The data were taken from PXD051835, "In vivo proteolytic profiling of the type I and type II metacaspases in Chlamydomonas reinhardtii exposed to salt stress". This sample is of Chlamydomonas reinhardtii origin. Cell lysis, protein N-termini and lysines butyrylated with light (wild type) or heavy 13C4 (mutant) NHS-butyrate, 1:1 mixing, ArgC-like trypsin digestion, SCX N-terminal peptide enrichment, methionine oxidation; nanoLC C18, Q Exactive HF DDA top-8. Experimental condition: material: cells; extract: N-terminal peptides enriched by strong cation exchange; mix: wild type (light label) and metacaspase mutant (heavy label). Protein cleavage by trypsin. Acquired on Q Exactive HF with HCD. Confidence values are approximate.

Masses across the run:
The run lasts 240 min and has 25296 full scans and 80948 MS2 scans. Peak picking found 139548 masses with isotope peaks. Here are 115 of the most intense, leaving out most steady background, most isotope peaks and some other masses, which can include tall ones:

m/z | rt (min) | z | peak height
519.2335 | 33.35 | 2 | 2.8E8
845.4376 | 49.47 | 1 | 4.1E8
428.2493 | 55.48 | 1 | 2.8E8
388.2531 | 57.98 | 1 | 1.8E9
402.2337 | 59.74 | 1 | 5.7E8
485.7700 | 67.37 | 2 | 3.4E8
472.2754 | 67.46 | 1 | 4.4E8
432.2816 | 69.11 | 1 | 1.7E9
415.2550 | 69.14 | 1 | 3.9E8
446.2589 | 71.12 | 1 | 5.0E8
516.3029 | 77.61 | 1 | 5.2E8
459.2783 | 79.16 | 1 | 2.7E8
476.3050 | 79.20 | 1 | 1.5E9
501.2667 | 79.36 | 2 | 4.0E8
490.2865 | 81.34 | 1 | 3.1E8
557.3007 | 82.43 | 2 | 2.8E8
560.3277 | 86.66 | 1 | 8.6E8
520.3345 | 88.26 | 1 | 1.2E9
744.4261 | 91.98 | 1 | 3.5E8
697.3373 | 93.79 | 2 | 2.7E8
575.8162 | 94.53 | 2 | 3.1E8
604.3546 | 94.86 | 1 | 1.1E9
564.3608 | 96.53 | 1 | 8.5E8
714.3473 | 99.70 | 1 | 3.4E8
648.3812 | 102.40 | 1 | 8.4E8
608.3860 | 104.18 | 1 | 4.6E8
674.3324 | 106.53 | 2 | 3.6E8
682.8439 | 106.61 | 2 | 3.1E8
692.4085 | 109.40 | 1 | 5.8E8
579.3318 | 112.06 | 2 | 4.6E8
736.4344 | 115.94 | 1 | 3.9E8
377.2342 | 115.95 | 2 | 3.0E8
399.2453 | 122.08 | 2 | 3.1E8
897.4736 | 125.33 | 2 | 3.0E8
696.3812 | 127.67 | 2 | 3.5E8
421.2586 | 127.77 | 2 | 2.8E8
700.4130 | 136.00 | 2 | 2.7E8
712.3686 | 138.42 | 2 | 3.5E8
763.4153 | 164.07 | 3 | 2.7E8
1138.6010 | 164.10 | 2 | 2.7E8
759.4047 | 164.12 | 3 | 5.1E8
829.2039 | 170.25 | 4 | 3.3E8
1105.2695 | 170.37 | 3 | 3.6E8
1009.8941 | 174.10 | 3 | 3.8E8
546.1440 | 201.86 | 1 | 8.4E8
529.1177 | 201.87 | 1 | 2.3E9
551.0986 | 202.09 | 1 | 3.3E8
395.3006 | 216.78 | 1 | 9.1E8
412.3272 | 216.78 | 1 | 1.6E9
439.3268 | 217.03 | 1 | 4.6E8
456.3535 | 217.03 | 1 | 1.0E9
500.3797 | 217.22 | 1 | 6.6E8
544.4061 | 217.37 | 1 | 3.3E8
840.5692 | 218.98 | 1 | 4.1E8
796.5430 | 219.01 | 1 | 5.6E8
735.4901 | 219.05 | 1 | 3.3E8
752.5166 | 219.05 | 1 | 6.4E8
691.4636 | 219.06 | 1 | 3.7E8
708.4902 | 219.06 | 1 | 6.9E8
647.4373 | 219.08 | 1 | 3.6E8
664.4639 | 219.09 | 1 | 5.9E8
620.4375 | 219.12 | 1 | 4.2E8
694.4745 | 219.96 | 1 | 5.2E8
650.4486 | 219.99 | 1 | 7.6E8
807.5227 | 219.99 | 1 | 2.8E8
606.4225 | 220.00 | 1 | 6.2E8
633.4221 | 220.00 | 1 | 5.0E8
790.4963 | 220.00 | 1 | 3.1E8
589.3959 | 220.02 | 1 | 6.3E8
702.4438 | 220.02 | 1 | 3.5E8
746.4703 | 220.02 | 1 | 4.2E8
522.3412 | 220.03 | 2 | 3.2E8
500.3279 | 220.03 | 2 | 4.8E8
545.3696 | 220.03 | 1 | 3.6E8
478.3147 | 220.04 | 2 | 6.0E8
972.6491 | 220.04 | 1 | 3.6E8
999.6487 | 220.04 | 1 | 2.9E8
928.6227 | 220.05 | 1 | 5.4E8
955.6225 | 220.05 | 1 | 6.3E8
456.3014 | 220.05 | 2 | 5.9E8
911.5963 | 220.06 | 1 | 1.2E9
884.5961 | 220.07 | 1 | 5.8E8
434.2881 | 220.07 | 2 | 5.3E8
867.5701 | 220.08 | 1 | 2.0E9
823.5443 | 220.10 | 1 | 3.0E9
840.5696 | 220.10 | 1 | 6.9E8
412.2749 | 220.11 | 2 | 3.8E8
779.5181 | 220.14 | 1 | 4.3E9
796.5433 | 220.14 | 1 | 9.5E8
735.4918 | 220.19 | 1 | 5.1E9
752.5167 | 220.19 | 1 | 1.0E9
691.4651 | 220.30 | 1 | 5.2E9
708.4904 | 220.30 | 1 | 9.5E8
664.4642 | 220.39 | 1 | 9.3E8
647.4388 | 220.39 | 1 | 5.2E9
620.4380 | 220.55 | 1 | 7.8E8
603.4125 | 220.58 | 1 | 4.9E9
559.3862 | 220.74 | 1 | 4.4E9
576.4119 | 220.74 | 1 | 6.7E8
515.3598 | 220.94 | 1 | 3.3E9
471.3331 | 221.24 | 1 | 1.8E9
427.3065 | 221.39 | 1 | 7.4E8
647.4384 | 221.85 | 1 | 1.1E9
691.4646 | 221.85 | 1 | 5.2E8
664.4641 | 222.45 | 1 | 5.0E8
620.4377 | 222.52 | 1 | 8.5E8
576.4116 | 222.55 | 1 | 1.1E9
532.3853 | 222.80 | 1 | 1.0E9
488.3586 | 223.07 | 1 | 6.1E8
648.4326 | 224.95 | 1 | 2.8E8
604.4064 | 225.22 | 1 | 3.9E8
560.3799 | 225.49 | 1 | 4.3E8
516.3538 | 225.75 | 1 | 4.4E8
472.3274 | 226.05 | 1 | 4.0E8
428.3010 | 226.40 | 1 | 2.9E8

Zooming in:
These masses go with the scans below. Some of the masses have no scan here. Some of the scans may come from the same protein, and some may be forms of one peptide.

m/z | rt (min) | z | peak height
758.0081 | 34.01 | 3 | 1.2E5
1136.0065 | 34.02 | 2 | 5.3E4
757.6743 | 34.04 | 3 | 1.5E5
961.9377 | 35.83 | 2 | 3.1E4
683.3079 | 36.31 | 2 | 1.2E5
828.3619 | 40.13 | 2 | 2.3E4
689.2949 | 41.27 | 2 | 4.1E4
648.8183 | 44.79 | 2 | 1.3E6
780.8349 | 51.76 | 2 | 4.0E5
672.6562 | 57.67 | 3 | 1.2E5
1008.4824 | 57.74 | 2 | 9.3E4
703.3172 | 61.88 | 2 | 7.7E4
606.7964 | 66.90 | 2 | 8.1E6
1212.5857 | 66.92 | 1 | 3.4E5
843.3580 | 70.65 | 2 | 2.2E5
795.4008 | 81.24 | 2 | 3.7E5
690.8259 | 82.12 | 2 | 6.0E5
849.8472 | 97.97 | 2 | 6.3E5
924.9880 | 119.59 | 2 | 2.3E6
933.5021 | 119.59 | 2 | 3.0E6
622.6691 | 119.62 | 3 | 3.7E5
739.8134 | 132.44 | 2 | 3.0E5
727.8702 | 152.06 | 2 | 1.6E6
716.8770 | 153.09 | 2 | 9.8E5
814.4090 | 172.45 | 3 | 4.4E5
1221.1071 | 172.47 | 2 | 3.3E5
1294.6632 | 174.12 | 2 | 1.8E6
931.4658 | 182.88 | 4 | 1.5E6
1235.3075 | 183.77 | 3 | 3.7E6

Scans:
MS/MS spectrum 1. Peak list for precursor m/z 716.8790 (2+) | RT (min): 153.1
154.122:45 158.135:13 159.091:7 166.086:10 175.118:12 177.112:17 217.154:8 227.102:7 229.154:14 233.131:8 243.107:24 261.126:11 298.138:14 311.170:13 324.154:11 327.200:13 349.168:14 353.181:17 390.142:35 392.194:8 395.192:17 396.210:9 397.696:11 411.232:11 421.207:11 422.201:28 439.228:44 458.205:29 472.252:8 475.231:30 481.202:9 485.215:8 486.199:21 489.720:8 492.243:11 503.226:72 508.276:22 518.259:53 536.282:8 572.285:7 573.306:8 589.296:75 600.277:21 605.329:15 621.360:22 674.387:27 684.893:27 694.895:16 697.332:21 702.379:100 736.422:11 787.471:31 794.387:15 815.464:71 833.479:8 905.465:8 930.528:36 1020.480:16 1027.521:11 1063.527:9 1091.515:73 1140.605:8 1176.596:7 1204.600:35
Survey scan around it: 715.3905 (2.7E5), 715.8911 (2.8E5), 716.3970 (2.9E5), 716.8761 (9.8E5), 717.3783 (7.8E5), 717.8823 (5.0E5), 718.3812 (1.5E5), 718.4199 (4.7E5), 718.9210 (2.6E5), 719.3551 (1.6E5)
Proposed sequence: GGQM[Oxidation]LPPPPEALIP
Confidence in the match: firm, 99%
Other contenders: none
Source protein: Uncharacterized protein (CHLRE_12g501550v5, A0A2K3D376)
Fragment assignments: y2 at 229.154, y7 at 736.422, y8 at 833.479, y9 at 930.528, b3 at 243.107, b4 at 390.142, b5 at 503.226, b6 at 600.277, b7 at 697.332, b8 at 794.387, b10 at 1020.480, b11 at 1091.515, b12 at 1204.600, y6-18 at 621.360, y8-18 at 815.464, b5-64 at 439.228, b5-18 at 485.215, b5-17 at 486.199, b6-64 at 536.282, b11-64 at 1027.521, b12-64 at 1140.605, a5 at 475.231, a6 at 572.285, a11 at 1063.527, int(PEA) at 298.138, int(PPE) at 324.154, int(PPEA) at 395.192, int(PPPE) at 421.207, int(PPPEA) at 492.243, int(PPEAL) at 508.276, int(PPPPE) at 518.259, int(PPPPEA) at 589.296, int(PPPEAL) at 605.329

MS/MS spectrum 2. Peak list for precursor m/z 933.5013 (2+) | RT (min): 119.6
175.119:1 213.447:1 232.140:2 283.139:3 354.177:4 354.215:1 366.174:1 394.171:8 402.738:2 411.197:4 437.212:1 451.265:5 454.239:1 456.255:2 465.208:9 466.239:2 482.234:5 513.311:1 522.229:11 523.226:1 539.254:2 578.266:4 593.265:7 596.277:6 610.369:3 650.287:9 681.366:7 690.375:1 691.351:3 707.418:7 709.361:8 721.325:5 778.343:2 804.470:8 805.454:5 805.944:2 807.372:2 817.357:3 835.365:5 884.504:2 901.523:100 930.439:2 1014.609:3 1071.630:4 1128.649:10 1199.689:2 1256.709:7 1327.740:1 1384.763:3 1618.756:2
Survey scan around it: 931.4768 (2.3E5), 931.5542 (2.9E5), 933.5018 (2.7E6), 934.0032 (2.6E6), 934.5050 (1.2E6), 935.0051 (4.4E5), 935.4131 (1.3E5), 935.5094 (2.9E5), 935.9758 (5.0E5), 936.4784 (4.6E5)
Proposed sequence: QGAPGAGAGAGGLPPPPPLAGR
Confidence in the match: firm, 99%
Other contenders: none
Source protein: SKI-interacting protein SKIP SNW domain-containing protein (CHLRE_01g051100v5, A0A2K3E831)
Fragment assignments: y1 at 175.119, y2 at 232.140, y5 at 513.311, y6 at 610.369, y7 at 707.418, y8 at 804.470, y9 at 901.523, y10 at 1014.609, y11 at 1071.630, y12 at 1128.649, y13 at 1199.689, y14 at 1256.709, y15 at 1327.740, y16 at 1384.763, b4 at 354.177, b5 at 411.197, b6 at 482.234, b7 at 539.254, y9-17 at 884.504, b5-17 at 394.171, b6-17 at 465.208, b7-17 at 522.229, b8-17 at 593.265, b9-17 at 650.287, b10-17 at 721.325, b11-17 at 778.343, b12-17 at 835.365, a6 at 454.239, int(GAPG) at 283.139

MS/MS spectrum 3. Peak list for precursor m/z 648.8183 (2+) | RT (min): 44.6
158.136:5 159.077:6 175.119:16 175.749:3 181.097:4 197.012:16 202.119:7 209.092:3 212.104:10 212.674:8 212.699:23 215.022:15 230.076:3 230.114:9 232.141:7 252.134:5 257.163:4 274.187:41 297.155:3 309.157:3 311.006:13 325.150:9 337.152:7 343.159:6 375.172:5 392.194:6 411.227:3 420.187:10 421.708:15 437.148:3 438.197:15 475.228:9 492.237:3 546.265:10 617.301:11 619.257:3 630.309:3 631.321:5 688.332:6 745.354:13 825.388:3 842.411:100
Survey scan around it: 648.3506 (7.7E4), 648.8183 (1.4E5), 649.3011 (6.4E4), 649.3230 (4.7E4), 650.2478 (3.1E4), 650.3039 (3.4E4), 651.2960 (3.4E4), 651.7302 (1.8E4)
Proposed sequence: QPAGTPGAAAGGEGR
Confidence in the match: firm, 99%
Other contenders: none
Source protein: Uncharacterized protein (CHLRE_09g391100v5, A0A2K3DDH8)
Fragment assignments: y1 at 175.119, y2 at 232.141, y5 at 475.228, y6 at 546.265, y7 at 617.301, y7^2 at 309.157, y8 at 688.332, y9 at 745.354, y10 at 842.411, y10^2 at 421.708, b3 at 297.155, y10-17 at 825.388, y12-17^2 at 492.237, b2-17 at 209.092, b4-17 at 337.152, b5-17 at 438.197, int(GT) at 159.077, int(AGT-18) at 212.104, int(AGT) at 230.114

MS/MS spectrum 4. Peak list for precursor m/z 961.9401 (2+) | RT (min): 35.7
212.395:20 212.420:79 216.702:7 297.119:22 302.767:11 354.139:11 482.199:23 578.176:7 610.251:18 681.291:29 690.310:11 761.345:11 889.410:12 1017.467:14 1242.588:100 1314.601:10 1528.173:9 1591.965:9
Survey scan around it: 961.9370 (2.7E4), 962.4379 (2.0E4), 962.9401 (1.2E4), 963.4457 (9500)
Proposed sequence: [Gln->pyro-Glu]-QGQGQQAPGAGAGAAGSGEQGR
Confidence in the match: good, 90%
Other contenders: none
Source protein: Uncharacterized protein (CHLRE_03g145707v5, A0A2K3DVC7)
Fragment assignments: y7 at 690.310, y8 at 761.345, y10 at 889.410, y12 at 1017.467, y15 at 1242.588, b3 at 297.119, b4 at 354.139, b5 at 482.199, b6 at 610.251, b7 at 681.291

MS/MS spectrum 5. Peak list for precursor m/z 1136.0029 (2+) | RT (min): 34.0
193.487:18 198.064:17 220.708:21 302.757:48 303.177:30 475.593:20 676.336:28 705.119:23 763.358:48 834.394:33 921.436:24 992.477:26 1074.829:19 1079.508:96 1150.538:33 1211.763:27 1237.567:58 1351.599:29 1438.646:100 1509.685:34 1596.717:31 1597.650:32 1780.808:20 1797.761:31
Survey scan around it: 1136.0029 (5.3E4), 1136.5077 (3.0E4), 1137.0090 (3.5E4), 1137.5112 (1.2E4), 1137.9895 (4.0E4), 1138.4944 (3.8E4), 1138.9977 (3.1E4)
Proposed sequence: STVDASNSASNSASASASSSAQQR
Confidence in the match: firm, 99%
Other contenders: none
Source protein: Uncharacterized protein (CHLRE_09g391100v5, A0A2K3DDH8)
Fragment assignments: y2 at 303.177, y6 at 676.336, y7 at 763.358, y8 at 834.394, y9 at 921.436, y10 at 992.477, y11 at 1079.508, y12 at 1150.538, y13 at 1237.567, y14 at 1351.599, y15 at 1438.646, y16 at 1509.685, y17 at 1596.717, y19 at 1797.761

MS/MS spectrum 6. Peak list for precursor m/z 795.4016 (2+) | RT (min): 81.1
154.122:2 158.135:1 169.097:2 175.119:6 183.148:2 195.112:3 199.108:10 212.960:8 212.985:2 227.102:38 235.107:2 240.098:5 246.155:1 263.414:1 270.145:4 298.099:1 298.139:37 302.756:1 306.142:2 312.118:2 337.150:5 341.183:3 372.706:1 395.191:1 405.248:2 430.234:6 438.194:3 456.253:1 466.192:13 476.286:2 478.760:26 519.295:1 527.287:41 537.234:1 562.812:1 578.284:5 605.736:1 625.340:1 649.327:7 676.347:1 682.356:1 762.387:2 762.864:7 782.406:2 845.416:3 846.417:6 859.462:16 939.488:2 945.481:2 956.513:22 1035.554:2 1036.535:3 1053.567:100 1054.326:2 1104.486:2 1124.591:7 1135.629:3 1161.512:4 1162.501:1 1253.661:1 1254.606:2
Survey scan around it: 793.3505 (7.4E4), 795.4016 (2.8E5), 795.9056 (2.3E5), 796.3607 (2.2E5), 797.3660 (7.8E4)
Proposed sequence: [Gln->pyro-Glu]-QQPEAPPPIASSSAAR
Confidence in the match: firm, 99%
Other contenders: none
Source protein: Rhodanese domain-containing protein (CHLRE_01g003550v5, A0A2K3E4W2)
Fragment assignments: y1 at 175.119, y2 at 246.155, y6 at 578.284, y7 at 649.327, y9 at 859.462, y9^2 at 430.234, y10 at 956.513, y10^2 at 478.760, y11 at 1053.567, y11^2 at 527.287, b2 at 240.098, b3 at 337.150, b4 at 466.192, b5 at 537.234, y8-18^2 at 372.706, y10-17 at 939.488, y11-18 at 1035.554, y11-17 at 1036.535, a4 at 438.194, int(AP) at 169.097, int(PP) at 195.112, int(PE-28) at 199.108, int(PE) at 227.102, int(PEA) at 298.139, int(PEAP) at 395.191, int(PPPI) at 405.248, int(PPPIA) at 476.286

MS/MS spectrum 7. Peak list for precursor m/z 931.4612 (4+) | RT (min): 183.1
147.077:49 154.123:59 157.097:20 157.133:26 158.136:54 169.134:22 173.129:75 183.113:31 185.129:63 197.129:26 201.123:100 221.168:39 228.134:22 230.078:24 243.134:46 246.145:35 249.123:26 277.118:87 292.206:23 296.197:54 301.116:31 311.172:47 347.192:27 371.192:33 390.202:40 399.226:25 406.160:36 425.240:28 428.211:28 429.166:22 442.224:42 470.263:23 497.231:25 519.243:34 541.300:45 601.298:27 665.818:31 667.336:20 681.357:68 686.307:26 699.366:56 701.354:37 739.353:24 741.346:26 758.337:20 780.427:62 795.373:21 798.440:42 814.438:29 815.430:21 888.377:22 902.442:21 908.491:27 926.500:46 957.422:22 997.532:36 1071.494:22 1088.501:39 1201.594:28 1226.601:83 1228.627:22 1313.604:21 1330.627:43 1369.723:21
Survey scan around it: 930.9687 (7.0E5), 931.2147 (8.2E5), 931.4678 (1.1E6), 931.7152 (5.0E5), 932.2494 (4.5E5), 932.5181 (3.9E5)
Proposed sequence: LAVDAAGTVQAGGDLSEPVNTTNNM[Oxidation]SLLEFELVTVGA at M+3
Confidence in the match: speculative, 30%
Other contenders: LAVDAAGTVQAGGDLSEPVNTTNN[Deamidated]M[Oxidation]SLLEFELVTVGA at M+2 (speculative, 20%); LAVDAAGTVQAGGDLSEPVN[Deamidated]TTNNM[Oxidation]SLLEFELVTVGA at M+2 (speculative, 20%); LAVDAAGTVQAGGDLSEPVNTTN[Deamidated]NM[Oxidation]SLLEFELVTVGA at M+2 (speculative, 20%)
A deamidated peptide is hard to tell from a heavier isotope of the unmodified one.
Source protein: Single-stranded DNA binding protein Ssb-like OB fold domain-containing protein (CHLRE_03g208000v5, A8IX19)
Fragment assignments (first sequence): y2 at 147.077, y3 at 246.145, y4 at 347.192, y36^4 at 902.442, b2 at 185.129, b4 at 399.226, b5 at 470.263, b6 at 541.300, b8 at 699.366, b9 at 798.440, b10 at 926.500, b11 at 997.532, b14 at 1226.601, y3-18 at 228.134, b8-18 at 681.357, b9-18 at 780.427, b10-18 at 908.491, a2 at 157.133, int(GGD) at 230.078, int(AGGD) at 301.116, int(PVN) at 311.172, int(LEF) at 390.202, int(EFE) at 406.160, int(LEFE) at 519.243

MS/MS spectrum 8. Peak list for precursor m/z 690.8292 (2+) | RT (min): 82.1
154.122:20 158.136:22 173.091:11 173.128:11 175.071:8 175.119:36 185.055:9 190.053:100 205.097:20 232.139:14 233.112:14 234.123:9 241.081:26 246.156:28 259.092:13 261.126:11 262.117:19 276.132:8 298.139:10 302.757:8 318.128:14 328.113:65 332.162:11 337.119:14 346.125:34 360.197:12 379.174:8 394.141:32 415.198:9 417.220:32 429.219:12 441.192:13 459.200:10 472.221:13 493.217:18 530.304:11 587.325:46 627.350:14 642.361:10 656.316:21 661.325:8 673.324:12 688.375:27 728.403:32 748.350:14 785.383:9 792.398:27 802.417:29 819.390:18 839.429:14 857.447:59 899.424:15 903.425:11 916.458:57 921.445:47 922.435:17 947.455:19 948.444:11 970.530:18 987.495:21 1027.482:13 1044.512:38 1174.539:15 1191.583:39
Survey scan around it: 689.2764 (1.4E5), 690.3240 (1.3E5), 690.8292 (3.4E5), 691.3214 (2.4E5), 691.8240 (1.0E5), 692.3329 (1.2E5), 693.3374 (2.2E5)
Proposed sequence: [Acetyl]-M[Oxidation]FGANNTGLGGGAR
Confidence in the match: good, 90%
Other contenders: none
Source protein: RRM Nup35-type domain-containing protein (CHLRE_12g553050v5, A0A2K3D606)
Fragment assignments: y1 at 175.119, y2 at 246.156, y4 at 360.197, y5 at 417.220, y6 at 530.304, y7 at 587.325, y8 at 688.375, y9 at 802.417, y10 at 916.458, y11 at 987.495, y12 at 1044.512, y13 at 1191.583, b1 at 190.053, b2 at 337.119, b3 at 394.141, y9-17 at 785.383, y10-17 at 899.424, y12-17 at 1027.482, int(FG) at 205.097, int(FGA) at 276.132

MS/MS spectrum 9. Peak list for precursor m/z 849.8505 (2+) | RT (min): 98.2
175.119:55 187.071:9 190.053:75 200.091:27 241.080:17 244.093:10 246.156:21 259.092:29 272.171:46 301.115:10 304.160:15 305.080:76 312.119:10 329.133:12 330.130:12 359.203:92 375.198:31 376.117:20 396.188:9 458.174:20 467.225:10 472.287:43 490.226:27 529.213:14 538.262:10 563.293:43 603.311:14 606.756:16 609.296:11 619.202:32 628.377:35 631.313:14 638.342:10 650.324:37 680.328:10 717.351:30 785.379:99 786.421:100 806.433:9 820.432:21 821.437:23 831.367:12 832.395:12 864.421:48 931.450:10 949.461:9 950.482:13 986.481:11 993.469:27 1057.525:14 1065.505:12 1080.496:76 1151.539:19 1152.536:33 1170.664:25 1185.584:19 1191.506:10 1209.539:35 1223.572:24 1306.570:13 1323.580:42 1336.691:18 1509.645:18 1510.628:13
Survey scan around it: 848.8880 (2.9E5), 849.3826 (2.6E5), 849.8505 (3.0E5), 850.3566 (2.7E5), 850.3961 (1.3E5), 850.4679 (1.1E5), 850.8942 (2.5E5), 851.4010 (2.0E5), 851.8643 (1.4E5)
Proposed sequence: [Acetyl]-M[Oxidation]DANESEFNLDEAR
Confidence in the match: firm, 99%
Other contenders: none
Source protein: Uncharacterized protein (CHLRE_09g391100v5, A0A2K3DDH8)
Fragment assignments: y1 at 175.119, y2 at 246.156, y3 at 375.198, y4 at 490.226, y5 at 603.311, y6 at 717.351, y7 at 864.421, y8 at 993.469, y9 at 1080.496, y10 at 1209.539, y11 at 1323.580, y13 at 1509.645, b1 at 190.053, b2 at 305.080, b3 at 376.117, b5 at 619.202, b2-64 at 241.080, b3-64 at 312.119, int(DAN) at 301.115

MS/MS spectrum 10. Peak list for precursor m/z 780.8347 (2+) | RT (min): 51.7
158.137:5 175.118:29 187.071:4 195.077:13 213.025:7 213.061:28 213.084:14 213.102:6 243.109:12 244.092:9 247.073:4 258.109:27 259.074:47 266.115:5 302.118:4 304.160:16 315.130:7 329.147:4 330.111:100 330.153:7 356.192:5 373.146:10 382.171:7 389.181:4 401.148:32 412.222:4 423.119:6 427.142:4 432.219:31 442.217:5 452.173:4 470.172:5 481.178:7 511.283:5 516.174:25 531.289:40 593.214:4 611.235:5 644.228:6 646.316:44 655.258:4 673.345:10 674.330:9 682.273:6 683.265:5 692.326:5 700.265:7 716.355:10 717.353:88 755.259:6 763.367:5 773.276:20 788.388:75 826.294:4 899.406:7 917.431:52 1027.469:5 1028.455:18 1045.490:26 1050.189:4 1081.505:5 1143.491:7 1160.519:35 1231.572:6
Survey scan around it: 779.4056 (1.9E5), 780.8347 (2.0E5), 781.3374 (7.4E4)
Proposed sequence: [Gln->pyro-Glu]-QM[Oxidation]AADQEAADVQER
Confidence in the match: firm, 99%
Other contenders: none
Source protein: Cilia- and flagella-associated protein 53 (CFAP53, A8IRJ7)
Fragment assignments: y1 at 175.118, y2 at 304.160, y3 at 432.219, y4 at 531.289, y5 at 646.316, y6 at 717.353, y7 at 788.388, y8 at 917.431, y9 at 1045.490, y10 at 1160.519, b2 at 259.074, b3 at 330.111, b4 at 401.148, b5 at 516.174, b6 at 644.228, b7 at 773.276, y9-18 at 1027.469, y9-17 at 1028.455, y10-17 at 1143.491, b2-64 at 195.077, b3-64 at 266.115, b7-18 at 755.259, b8-18 at 826.294, a3 at 302.118, int(AD) at 187.071, int(DQ) at 244.092, int(QE) at 258.109, int(ADQ) at 315.130, int(QEA) at 329.147

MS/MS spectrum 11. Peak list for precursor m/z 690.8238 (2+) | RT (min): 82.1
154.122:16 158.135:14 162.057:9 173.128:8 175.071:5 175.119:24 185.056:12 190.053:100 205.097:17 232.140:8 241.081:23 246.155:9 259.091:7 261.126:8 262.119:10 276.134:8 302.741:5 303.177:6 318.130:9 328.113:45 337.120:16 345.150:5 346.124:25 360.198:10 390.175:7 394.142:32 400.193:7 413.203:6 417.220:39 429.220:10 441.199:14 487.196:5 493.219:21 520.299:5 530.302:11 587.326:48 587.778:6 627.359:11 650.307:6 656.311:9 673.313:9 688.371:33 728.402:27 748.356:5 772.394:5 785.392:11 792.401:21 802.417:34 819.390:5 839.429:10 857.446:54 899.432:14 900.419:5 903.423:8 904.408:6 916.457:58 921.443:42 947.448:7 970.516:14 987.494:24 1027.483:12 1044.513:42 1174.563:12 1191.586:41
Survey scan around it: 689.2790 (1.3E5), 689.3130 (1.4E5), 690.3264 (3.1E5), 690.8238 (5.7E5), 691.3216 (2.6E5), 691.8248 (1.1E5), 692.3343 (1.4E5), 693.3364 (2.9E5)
Same precursor as scan 8 and at about the same time. Shared peaks include scan 8's y6, y7, y8, y9, y10, y11, y12 and y13.
Proposed sequence: [Acetyl]-M[Oxidation]FGANNTGLGGGAR
Confidence in the match: firm, 99%
Other contenders: none
Source protein: RRM Nup35-type domain-containing protein (CHLRE_12g553050v5, A0A2K3D606)
Fragment assignments: y1 at 175.119, y2 at 246.155, y3 at 303.177, y4 at 360.198, y5 at 417.220, y6 at 530.302, y7 at 587.326, y8 at 688.371, y9 at 802.417, y10 at 916.457, y11 at 987.494, y12 at 1044.513, y13 at 1191.586, b1 at 190.053, b2 at 337.120, b3 at 394.142, y5-17 at 400.193, y9-17 at 785.392, y10-17 at 899.432, y12-17 at 1027.483, y13-17 at 1174.563, y13-17^2 at 587.778, b9-64 at 900.419, a1 at 162.057, int(FG) at 205.097, int(FGA) at 276.134, int(FGAN) at 390.175

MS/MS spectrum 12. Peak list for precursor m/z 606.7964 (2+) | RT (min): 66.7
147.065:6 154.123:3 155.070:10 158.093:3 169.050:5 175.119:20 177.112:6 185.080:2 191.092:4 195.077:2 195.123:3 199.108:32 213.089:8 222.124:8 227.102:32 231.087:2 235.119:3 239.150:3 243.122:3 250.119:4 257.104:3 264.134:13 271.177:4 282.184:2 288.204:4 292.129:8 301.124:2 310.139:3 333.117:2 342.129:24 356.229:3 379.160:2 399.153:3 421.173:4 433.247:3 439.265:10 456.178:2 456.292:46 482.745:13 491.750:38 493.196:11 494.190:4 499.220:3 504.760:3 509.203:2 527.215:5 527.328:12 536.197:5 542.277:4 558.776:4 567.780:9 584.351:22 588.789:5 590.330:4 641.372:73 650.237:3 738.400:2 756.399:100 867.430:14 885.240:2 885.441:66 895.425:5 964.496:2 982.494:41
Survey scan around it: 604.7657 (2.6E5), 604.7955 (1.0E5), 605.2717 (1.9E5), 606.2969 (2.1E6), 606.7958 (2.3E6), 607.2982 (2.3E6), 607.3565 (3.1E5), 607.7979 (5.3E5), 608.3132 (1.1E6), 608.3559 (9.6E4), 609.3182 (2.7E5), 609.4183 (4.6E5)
Proposed sequence: [Acetyl]-STPEDGGAPALR
Confidence in the match: firm, 99%
Other contenders: none
Source protein: Cyclic phosphodiesterase (CHLRE_10g419550v5, A8ICY6)
Fragment assignments: y1 at 175.119, y2 at 288.204, y4 at 456.292, y5 at 527.328, y6 at 584.351, y7 at 641.372, y8 at 756.399, y9 at 885.441, y10 at 982.494, y10^2 at 491.750, y11^2 at 542.277, y1-17 at 158.093, y2-17 at 271.177, y4-17 at 439.265, y9-18 at 867.430, y10-18^2 at 482.745, b2-18 at 213.089, b3-18 at 310.139, int(TP) at 199.108, int(PE) at 227.102, int(PAL) at 282.184, int(PED) at 342.129, int(PEDG) at 399.153

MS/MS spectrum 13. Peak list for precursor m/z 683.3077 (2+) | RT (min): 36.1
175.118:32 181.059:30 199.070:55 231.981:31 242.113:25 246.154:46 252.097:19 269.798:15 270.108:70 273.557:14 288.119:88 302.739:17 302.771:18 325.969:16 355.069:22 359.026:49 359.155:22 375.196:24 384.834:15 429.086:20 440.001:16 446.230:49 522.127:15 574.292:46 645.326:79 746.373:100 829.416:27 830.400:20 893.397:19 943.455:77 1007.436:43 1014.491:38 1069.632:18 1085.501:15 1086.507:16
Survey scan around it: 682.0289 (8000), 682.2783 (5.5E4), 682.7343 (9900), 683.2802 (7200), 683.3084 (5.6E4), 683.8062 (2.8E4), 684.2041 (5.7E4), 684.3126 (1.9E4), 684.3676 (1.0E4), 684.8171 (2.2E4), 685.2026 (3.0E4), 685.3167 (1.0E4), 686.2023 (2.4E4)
Proposed sequence: [Acetyl]-SSAANM[Oxidation]TAQAEAR
Confidence in the match: firm, 99%
Other contenders: none
Source protein: Selenoprotein O (CHLRE_02g108250v5, A0A2K3E2T3)
Fragment assignments: y1 at 175.118, y2 at 246.154, y3 at 375.196, y4 at 446.230, y5 at 574.292, y6 at 645.326, y7 at 746.373, y8 at 893.397, y9 at 1007.436, b3 at 288.119, b4 at 359.155, y9-64 at 943.455, y10-64 at 1014.491, b2-18 at 199.070, b3-18 at 270.108

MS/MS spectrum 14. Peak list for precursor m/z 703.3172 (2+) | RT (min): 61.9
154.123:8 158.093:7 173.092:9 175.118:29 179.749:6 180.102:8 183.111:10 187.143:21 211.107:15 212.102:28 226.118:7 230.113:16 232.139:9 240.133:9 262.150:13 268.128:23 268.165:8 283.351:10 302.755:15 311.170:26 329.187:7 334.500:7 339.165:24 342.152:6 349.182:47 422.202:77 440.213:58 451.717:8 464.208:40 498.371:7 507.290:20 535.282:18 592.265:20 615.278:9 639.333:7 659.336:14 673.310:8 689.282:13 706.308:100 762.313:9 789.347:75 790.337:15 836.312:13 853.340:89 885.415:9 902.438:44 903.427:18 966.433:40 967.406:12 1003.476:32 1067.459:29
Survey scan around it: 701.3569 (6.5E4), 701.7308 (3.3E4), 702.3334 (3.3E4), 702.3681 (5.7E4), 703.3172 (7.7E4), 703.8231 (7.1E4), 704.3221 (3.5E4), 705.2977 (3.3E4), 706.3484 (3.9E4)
Proposed sequence: [Gln->pyro-Glu]-QVGATLM[Oxidation]NQDSSR
Confidence in the match: firm, 99%
Other contenders: none
Source protein: Kinesin-like protein FLA10 (FLA10, P46869)
Fragment assignments: y1 at 175.118, y2 at 262.150, y3 at 349.182, y4 at 464.208, y5 at 592.265, y6 at 706.308, y7 at 853.340, y8 at 966.433, b2 at 211.107, b3 at 268.128, b4 at 339.165, b5 at 440.213, y1-17 at 158.093, y6-17 at 689.282, y7-64 at 789.347, y7-17 at 836.312, y9-64 at 1003.476, b5-18 at 422.202, b6-18 at 535.282, a2 at 183.111, a3 at 240.133, a4 at 311.170, int(AT) at 173.092, int(GAT-18) at 212.102, int(GAT) at 230.113

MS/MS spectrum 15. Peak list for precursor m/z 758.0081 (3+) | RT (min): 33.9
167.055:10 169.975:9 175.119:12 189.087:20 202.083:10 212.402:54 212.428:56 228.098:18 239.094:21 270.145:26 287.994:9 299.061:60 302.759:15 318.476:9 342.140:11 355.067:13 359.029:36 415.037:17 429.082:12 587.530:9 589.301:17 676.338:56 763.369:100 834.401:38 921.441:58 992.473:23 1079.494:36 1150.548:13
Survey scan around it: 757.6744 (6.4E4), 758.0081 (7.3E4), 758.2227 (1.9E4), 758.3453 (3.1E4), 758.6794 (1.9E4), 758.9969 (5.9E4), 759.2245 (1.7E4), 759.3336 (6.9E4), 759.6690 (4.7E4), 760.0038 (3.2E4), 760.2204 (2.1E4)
Proposed sequence: STVDASNSASNSASASASSSAQQR at M+1
Confidence in the match: fair, 80%
Other contenders: STVDASN[Deamidated]SASNSASASASSSAQQR (speculative, 5%)
A deamidated peptide is hard to tell from a heavier isotope of the unmodified one.
Source protein: Uncharacterized protein (CHLRE_09g391100v5, A0A2K3DDH8)
Fragment assignments (first sequence): y1 at 175.119, y5 at 589.301, y6 at 676.338, y7 at 763.369, y8 at 834.401, y9 at 921.441, y10 at 992.473, y11 at 1079.494, y12 at 1150.548, b2 at 189.087, b3-18 at 270.145, int(SN) at 202.083

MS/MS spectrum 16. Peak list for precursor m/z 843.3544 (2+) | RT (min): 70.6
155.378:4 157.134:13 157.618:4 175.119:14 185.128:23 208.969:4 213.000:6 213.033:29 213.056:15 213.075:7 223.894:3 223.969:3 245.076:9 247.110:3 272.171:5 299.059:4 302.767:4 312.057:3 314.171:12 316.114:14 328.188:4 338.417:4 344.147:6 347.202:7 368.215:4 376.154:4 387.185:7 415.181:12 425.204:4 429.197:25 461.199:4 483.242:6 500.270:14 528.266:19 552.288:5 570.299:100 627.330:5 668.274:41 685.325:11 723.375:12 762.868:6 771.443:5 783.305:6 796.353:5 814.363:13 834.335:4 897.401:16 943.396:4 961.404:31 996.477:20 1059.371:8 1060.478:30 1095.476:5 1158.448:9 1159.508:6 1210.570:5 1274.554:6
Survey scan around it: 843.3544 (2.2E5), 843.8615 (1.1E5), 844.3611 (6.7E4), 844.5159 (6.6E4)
Proposed sequence: LAEDVVM[Oxidation]EDPGS[Phospho]TAR
Confidence in the match: good, 95%
Other contenders: none
Source protein: RRM Nup35-type domain-containing protein (CHLRE_12g553050v5, A0A2K3D606)
Fragment assignments: y1 at 175.119, y3 at 347.202, y6 at 668.274, y7 at 783.305, y9 at 1059.371, y10 at 1158.448, b2 at 185.128, b3 at 314.171, b4 at 429.197, b5 at 528.266, b6 at 627.330, y6-98 at 570.299, y7-98 at 685.325, y8-98 at 814.363, y9-98 at 961.404, y10-98 at 1060.478, y12-98 at 1274.554, a2 at 157.134, a5 at 500.270, int(ED) at 245.076, int(VM[Oxidation]) at 247.110, int(AED) at 316.114, int(EDV) at 344.147, int(VM[Oxidation]E) at 376.154, int(AEDV) at 415.181

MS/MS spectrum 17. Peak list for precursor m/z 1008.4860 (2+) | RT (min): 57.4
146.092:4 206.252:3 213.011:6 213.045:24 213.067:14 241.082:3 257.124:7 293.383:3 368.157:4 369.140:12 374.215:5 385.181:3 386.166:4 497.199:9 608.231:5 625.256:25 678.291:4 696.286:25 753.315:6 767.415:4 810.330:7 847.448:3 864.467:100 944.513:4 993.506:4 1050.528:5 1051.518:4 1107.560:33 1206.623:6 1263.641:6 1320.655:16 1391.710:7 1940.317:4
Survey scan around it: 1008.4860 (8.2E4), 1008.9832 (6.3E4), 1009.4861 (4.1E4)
Proposed sequence: [Gln->pyro-Glu]-QEQQQAGGVGGEPPPGAAAQR
Confidence in the match: firm, 99%
Other contenders: none
Source protein: Protein transport protein sec16 (CHLRE_01g008850v5, A0A2K3E5D5)
Fragment assignments: y3 at 374.215, y8 at 767.415, y9 at 864.467, y10 at 993.506, y11 at 1050.528, y12 at 1107.560, y13 at 1206.623, y14 at 1263.641, y15 at 1320.655, y16 at 1391.710, b2 at 241.082, b3 at 369.140, b4 at 497.199, b5 at 625.256, b6 at 696.286, b7 at 753.315, b8 at 810.330, y9-17 at 847.448, b5-17 at 608.231, b6-18 at 678.291, int(QQ) at 257.124, int(EQQ-18) at 368.157, int(QQQ) at 385.181, int(EQQ) at 386.166

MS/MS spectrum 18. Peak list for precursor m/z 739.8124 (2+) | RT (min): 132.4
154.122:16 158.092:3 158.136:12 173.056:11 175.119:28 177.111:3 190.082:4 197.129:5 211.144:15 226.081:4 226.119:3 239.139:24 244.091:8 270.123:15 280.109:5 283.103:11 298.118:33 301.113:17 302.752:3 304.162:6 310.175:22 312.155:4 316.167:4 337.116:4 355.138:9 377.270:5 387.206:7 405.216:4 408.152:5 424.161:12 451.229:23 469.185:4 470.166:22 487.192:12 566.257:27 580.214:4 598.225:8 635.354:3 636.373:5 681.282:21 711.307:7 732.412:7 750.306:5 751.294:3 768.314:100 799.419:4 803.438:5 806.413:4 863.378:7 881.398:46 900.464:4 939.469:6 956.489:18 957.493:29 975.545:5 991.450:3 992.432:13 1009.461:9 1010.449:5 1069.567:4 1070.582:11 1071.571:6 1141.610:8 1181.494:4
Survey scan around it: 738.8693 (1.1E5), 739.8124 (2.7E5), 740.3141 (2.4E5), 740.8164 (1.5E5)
Proposed sequence: [Gln->pyro-Glu]-QWGDQLSDDFER
Confidence in the match: firm, 99%
Other contenders: none
Source protein: Uncharacterized protein (CHLRE_08g367300v5, A0A2K3DGY3)
Fragment assignments: y1 at 175.119, y2 at 304.162, y3 at 451.229, y4 at 566.257, y5 at 681.282, y6 at 768.314, y7 at 881.398, y8 at 1009.461, y10 at 1181.494, b2 at 298.118, b3 at 355.138, b4 at 470.166, b5 at 598.225, b6 at 711.307, y1-17 at 158.092, y6-18 at 750.306, y6-17 at 751.294, y8-18 at 991.450, y8-17 at 992.432, b2-18 at 280.109, b5-18 at 580.214, a2 at 270.123, int(GD) at 173.056, int(DQ) at 244.091, int(GDQ) at 301.113, int(WGDQ) at 487.192

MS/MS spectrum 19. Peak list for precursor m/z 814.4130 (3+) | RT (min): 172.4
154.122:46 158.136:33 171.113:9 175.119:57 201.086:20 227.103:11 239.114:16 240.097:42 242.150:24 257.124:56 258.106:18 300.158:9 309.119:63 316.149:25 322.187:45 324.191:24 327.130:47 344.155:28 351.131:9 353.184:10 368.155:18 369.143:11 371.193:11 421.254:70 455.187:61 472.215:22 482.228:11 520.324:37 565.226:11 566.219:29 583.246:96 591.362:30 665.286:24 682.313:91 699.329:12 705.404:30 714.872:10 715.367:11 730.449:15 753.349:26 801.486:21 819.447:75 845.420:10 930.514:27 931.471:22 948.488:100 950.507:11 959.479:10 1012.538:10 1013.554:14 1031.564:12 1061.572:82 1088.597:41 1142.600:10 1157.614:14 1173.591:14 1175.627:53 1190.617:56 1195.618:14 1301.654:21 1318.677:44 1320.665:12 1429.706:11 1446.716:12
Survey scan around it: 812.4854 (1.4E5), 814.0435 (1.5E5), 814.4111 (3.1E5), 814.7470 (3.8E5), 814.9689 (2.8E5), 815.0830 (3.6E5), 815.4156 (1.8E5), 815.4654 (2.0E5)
Proposed sequence: [Gln->pyro-Glu]-QSQQQVAELQQELENNAVVFR
Confidence in the match: firm, 99%
Other contenders: none
Source protein: Uncharacterized protein (CHLRE_03g170500v5, A0A2K3DX12)
Fragment assignments: y1 at 175.119, y2 at 322.187, y3 at 421.254, y4 at 520.324, y5 at 591.362, y6 at 705.404, y7 at 819.447, y8 at 948.488, y9 at 1061.572, y10 at 1190.617, y11 at 1318.677, b3 at 327.130, b4 at 455.187, b5 at 583.246, b6 at 682.313, b7 at 753.349, y10-17 at 1173.591, y11-17 at 1301.654, y12-17 at 1429.706, b3-18 at 309.119, b5-17 at 566.219, b6-17 at 665.286, int(VA) at 171.113, int(AE) at 201.086, int(QE-18) at 240.097, int(LQ) at 242.150, int(QQ) at 257.124, int(QE) at 258.106, int(SQQ) at 344.155, int(ELQ-18) at 353.184, int(ELQ) at 371.193, int(SQQQ) at 472.215

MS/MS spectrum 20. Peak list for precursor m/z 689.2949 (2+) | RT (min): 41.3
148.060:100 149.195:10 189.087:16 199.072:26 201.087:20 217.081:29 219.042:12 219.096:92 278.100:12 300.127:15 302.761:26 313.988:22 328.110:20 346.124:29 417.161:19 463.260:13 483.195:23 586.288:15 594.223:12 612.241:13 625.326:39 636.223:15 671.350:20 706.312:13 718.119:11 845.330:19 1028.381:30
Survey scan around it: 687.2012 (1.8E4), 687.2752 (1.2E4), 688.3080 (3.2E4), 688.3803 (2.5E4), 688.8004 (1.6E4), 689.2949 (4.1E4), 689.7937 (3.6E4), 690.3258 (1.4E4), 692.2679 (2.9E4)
Proposed sequence: DTEAEGGGGAGGSIAE
Confidence in the match: good, 90%
Other contenders: none
Source protein: Uncharacterized protein (CHLRE_09g391100v5, A0A2K3DDH8)
Fragment assignments: y1 at 148.060, y2 at 219.096, b2 at 217.081, b3 at 346.124, b4 at 417.161, b10 at 845.330, y2-18 at 201.087, y7-18 at 586.288, b2-18 at 199.072, b3-18 at 328.110, b13-18 at 1028.381, a2 at 189.087

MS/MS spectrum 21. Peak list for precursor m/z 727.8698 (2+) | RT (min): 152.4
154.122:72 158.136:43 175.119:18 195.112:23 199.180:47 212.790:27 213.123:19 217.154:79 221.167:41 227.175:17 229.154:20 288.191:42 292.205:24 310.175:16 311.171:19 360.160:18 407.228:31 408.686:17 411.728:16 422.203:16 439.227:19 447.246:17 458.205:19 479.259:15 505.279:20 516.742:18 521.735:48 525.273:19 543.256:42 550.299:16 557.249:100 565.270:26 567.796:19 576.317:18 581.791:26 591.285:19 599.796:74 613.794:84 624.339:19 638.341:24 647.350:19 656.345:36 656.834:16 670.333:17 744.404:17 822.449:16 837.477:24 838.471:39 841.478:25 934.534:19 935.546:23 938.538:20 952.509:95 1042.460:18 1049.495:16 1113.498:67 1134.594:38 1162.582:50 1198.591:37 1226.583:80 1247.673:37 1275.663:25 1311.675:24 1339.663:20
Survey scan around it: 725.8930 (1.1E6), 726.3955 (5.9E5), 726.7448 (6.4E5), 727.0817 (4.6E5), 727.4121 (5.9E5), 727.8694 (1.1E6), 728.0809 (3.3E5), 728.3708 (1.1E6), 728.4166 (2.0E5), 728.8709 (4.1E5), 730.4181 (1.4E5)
Proposed sequence: GGQM[Oxidation]LPPPPEALIP, carrying a sodium ion in place of a proton (+21.982 Da) at an undetermined site
Confidence in the match: tentative, 40%
Other contenders: none
Source protein: Uncharacterized protein (CHLRE_12g501550v5, A0A2K3D376), if the peptide is right
Fragment assignments: y2 at 229.154, y9 at 952.509, b10 at 1042.460, b11 at 1113.498, b12 at 1226.583, b13 at 1339.663, b5-64 at 439.227, b11-64 at 1049.495, b12-64 at 1162.582, b13-64 at 1275.663, a12 at 1198.591, a13 at 1311.675

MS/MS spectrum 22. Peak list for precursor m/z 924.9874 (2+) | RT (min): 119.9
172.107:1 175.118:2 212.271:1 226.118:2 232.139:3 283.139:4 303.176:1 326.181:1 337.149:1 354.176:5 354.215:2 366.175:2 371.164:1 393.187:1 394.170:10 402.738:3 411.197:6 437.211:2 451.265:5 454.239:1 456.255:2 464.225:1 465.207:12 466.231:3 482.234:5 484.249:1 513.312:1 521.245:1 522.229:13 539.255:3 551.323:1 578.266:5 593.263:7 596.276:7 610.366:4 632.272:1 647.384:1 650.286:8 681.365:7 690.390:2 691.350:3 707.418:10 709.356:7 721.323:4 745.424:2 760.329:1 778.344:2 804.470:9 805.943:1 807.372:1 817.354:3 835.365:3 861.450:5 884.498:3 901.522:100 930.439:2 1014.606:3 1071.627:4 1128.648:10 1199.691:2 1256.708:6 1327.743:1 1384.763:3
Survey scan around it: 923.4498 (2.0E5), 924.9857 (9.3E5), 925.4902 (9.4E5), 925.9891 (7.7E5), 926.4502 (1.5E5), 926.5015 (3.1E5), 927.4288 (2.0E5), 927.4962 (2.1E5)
Relative to scan 2, the neutral mass is about 17.03 Da lighter. Shared peaks include that scan's y9, y10, y11, y12, y13, y14, y15 and y16. Shifted by that mass: that scan's b4 to 337.149, b5 to 394.170, b6 to 465.207, b7 to 522.229.
Proposed sequence: [Gln->pyro-Glu]-QGAPGAGAGAGGLPPPPPLAGR
Confidence in the match: firm, 99%
Other contenders: none
Source protein: SKI-interacting protein SKIP SNW domain-containing protein (CHLRE_01g051100v5, A0A2K3E831)
Fragment assignments: y1 at 175.118, y2 at 232.139, y3 at 303.176, y5 at 513.312, y6 at 610.366, y7 at 707.418, y8 at 804.470, y9 at 901.522, y10 at 1014.606, y11 at 1071.627, y12 at 1128.648, y13 at 1199.691, y14 at 1256.708, y15 at 1327.743, y16 at 1384.763, b4 at 337.149, b5 at 394.170, b6 at 465.207, b7 at 522.229, b8 at 593.263, b9 at 650.286, b10 at 721.323, b11 at 778.344, b12 at 835.365, y7-17 at 690.390, y9-17 at 884.498, b9-18 at 632.272, b11-18 at 760.329, b12-18 at 817.354, b13-18 at 930.439, a5 at 366.175, a6 at 437.211, a12 at 807.372, int(GAP) at 226.118, int(GAPG) at 283.139, int(PGAGA) at 354.176, int(PGAGAG) at 411.197

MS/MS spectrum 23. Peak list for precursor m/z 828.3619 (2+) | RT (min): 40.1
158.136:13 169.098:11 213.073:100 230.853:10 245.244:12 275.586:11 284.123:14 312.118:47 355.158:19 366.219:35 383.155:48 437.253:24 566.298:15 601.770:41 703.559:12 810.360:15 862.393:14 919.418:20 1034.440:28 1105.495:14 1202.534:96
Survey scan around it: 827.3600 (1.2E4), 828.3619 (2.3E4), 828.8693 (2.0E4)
Proposed sequence: [Gln->pyro-Glu]-QEAAAPADGGQDTAAGSR
Confidence in the match: good, 90%
Other contenders: none
Source protein: Helicase C-terminal domain-containing protein (CHLRE_06g287950v5, A0A2K3DQ37)
Fragment assignments: y9 at 862.393, y10 at 919.418, y11 at 1034.440, y12 at 1105.495, y13 at 1202.534, y13^2 at 601.770, b3 at 312.118, b4 at 383.155, a3 at 284.123, a4 at 355.158, int(AP) at 169.098

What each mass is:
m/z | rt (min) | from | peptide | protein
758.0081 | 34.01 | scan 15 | STVDASNSASNSASASASSSAQQR at M+1 (uncertain) | Uncharacterized protein (A0A2K3DDH8)
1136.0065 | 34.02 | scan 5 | STVDASNSASNSASASASSSAQQR | Uncharacterized protein (A0A2K3DDH8)
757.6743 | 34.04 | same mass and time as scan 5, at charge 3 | STVDASNSASNSASASASSSAQQR | Uncharacterized protein (A0A2K3DDH8)
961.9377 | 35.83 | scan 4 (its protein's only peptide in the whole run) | [Gln->pyro-Glu]-QGQGQQAPGAGAGAAGSGEQGR | Uncharacterized protein (A0A2K3DVC7) (rests on one peptide)
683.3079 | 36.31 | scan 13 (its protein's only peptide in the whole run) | [Acetyl]-SSAANM[Oxidation]TAQAEAR | Selenoprotein O (A0A2K3E2T3) (rests on one peptide)
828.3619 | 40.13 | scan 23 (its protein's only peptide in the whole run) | [Gln->pyro-Glu]-QEAAAPADGGQDTAAGSR | Helicase C-terminal domain-containing protein (A0A2K3DQ37) (rests on one peptide)
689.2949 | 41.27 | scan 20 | DTEAEGGGGAGGSIAE | Uncharacterized protein (A0A2K3DDH8)
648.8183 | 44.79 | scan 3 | QPAGTPGAAAGGEGR | Uncharacterized protein (A0A2K3DDH8)
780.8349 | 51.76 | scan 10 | [Gln->pyro-Glu]-QM[Oxidation]AADQEAADVQER | CFAP53
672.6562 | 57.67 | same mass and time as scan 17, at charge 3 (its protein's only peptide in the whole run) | [Gln->pyro-Glu]-QEQQQAGGVGGEPPPGAAAQR | Protein transport protein sec16 (A0A2K3E5D5) (rests on one peptide)
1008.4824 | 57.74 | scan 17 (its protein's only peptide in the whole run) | [Gln->pyro-Glu]-QEQQQAGGVGGEPPPGAAAQR | Protein transport protein sec16 (A0A2K3E5D5) (rests on one peptide)
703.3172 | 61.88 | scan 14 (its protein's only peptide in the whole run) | [Gln->pyro-Glu]-QVGATLM[Oxidation]NQDSSR | FLA10 (rests on one peptide)
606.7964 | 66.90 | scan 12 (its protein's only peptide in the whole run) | [Acetyl]-STPEDGGAPALR | Cyclic phosphodiesterase (A8ICY6) (rests on one peptide)
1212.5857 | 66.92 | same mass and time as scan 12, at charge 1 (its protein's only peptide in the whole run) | [Acetyl]-STPEDGGAPALR | Cyclic phosphodiesterase (A8ICY6) (rests on one peptide)
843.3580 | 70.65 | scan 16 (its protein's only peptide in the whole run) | LAEDVVM[Oxidation]EDPGS[Phospho]TAR | RRM Nup35-type domain-containing protein (A0A2K3D606) (rests on one peptide)
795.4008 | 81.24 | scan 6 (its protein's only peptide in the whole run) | [Gln->pyro-Glu]-QQPEAPPPIASSSAAR | Rhodanese domain-containing protein (A0A2K3E4W2) (rests on one peptide)
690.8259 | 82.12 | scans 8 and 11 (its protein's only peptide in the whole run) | [Acetyl]-M[Oxidation]FGANNTGLGGGAR | RRM Nup35-type domain-containing protein (A0A2K3D606) (rests on one peptide)
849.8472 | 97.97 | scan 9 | [Acetyl]-M[Oxidation]DANESEFNLDEAR | Uncharacterized protein (A0A2K3DDH8)
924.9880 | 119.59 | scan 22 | [Gln->pyro-Glu]-QGAPGAGAGAGGLPPPPPLAGR | SKI-interacting protein SKIP SNW domain-containing protein (A0A2K3E831)
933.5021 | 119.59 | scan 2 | QGAPGAGAGAGGLPPPPPLAGR | SKI-interacting protein SKIP SNW domain-containing protein (A0A2K3E831)
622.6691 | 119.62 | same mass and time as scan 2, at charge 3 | QGAPGAGAGAGGLPPPPPLAGR | SKI-interacting protein SKIP SNW domain-containing protein (A0A2K3E831)
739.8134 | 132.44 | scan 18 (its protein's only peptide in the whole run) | [Gln->pyro-Glu]-QWGDQLSDDFER | Uncharacterized protein (A0A2K3DGY3) (rests on one peptide)
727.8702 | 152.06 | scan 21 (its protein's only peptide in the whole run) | GGQM[Oxidation]LPPPPEALIP and a sodium ion in place of a proton (+21.982 Da), position not fixed by the fragments (only a guess) | Uncharacterized protein (A0A2K3D376), if the peptide is right (rests on one peptide)
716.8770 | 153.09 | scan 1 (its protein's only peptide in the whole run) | GGQM[Oxidation]LPPPPEALIP | Uncharacterized protein (A0A2K3D376) (rests on one peptide)
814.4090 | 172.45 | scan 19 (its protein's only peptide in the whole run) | [Gln->pyro-Glu]-QSQQQVAELQQELENNAVVFR | Uncharacterized protein (A0A2K3DX12) (rests on one peptide)
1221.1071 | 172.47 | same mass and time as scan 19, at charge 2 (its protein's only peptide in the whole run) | [Gln->pyro-Glu]-QSQQQVAELQQELENNAVVFR | Uncharacterized protein (A0A2K3DX12) (rests on one peptide)
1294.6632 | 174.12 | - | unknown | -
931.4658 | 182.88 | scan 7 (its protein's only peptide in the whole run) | LAVDAAGTVQAGGDLSEPVNTTNNM[Oxidation]SLLEFELVTVGA at M+3 (uncertain) | Single-stranded DNA binding protein Ssb-like OB fold domain-containing protein (A8IX19) (rests on one peptide)
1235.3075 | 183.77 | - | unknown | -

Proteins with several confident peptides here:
- Scans 3, 5, 9, 15 and 20: 4 peptides of Uncharacterized protein (CHLRE_09g391100v5, A0A2K3DDH8). These scans cover residues 1-14, 386-400 and 478-517 of its 517 residues.
- Scans 8, 11 and 16: 2 peptides of RRM Nup35-type domain-containing protein (CHLRE_12g553050v5, A0A2K3D606). These scans cover residues 1-14 and 78-92 of its 268 residues.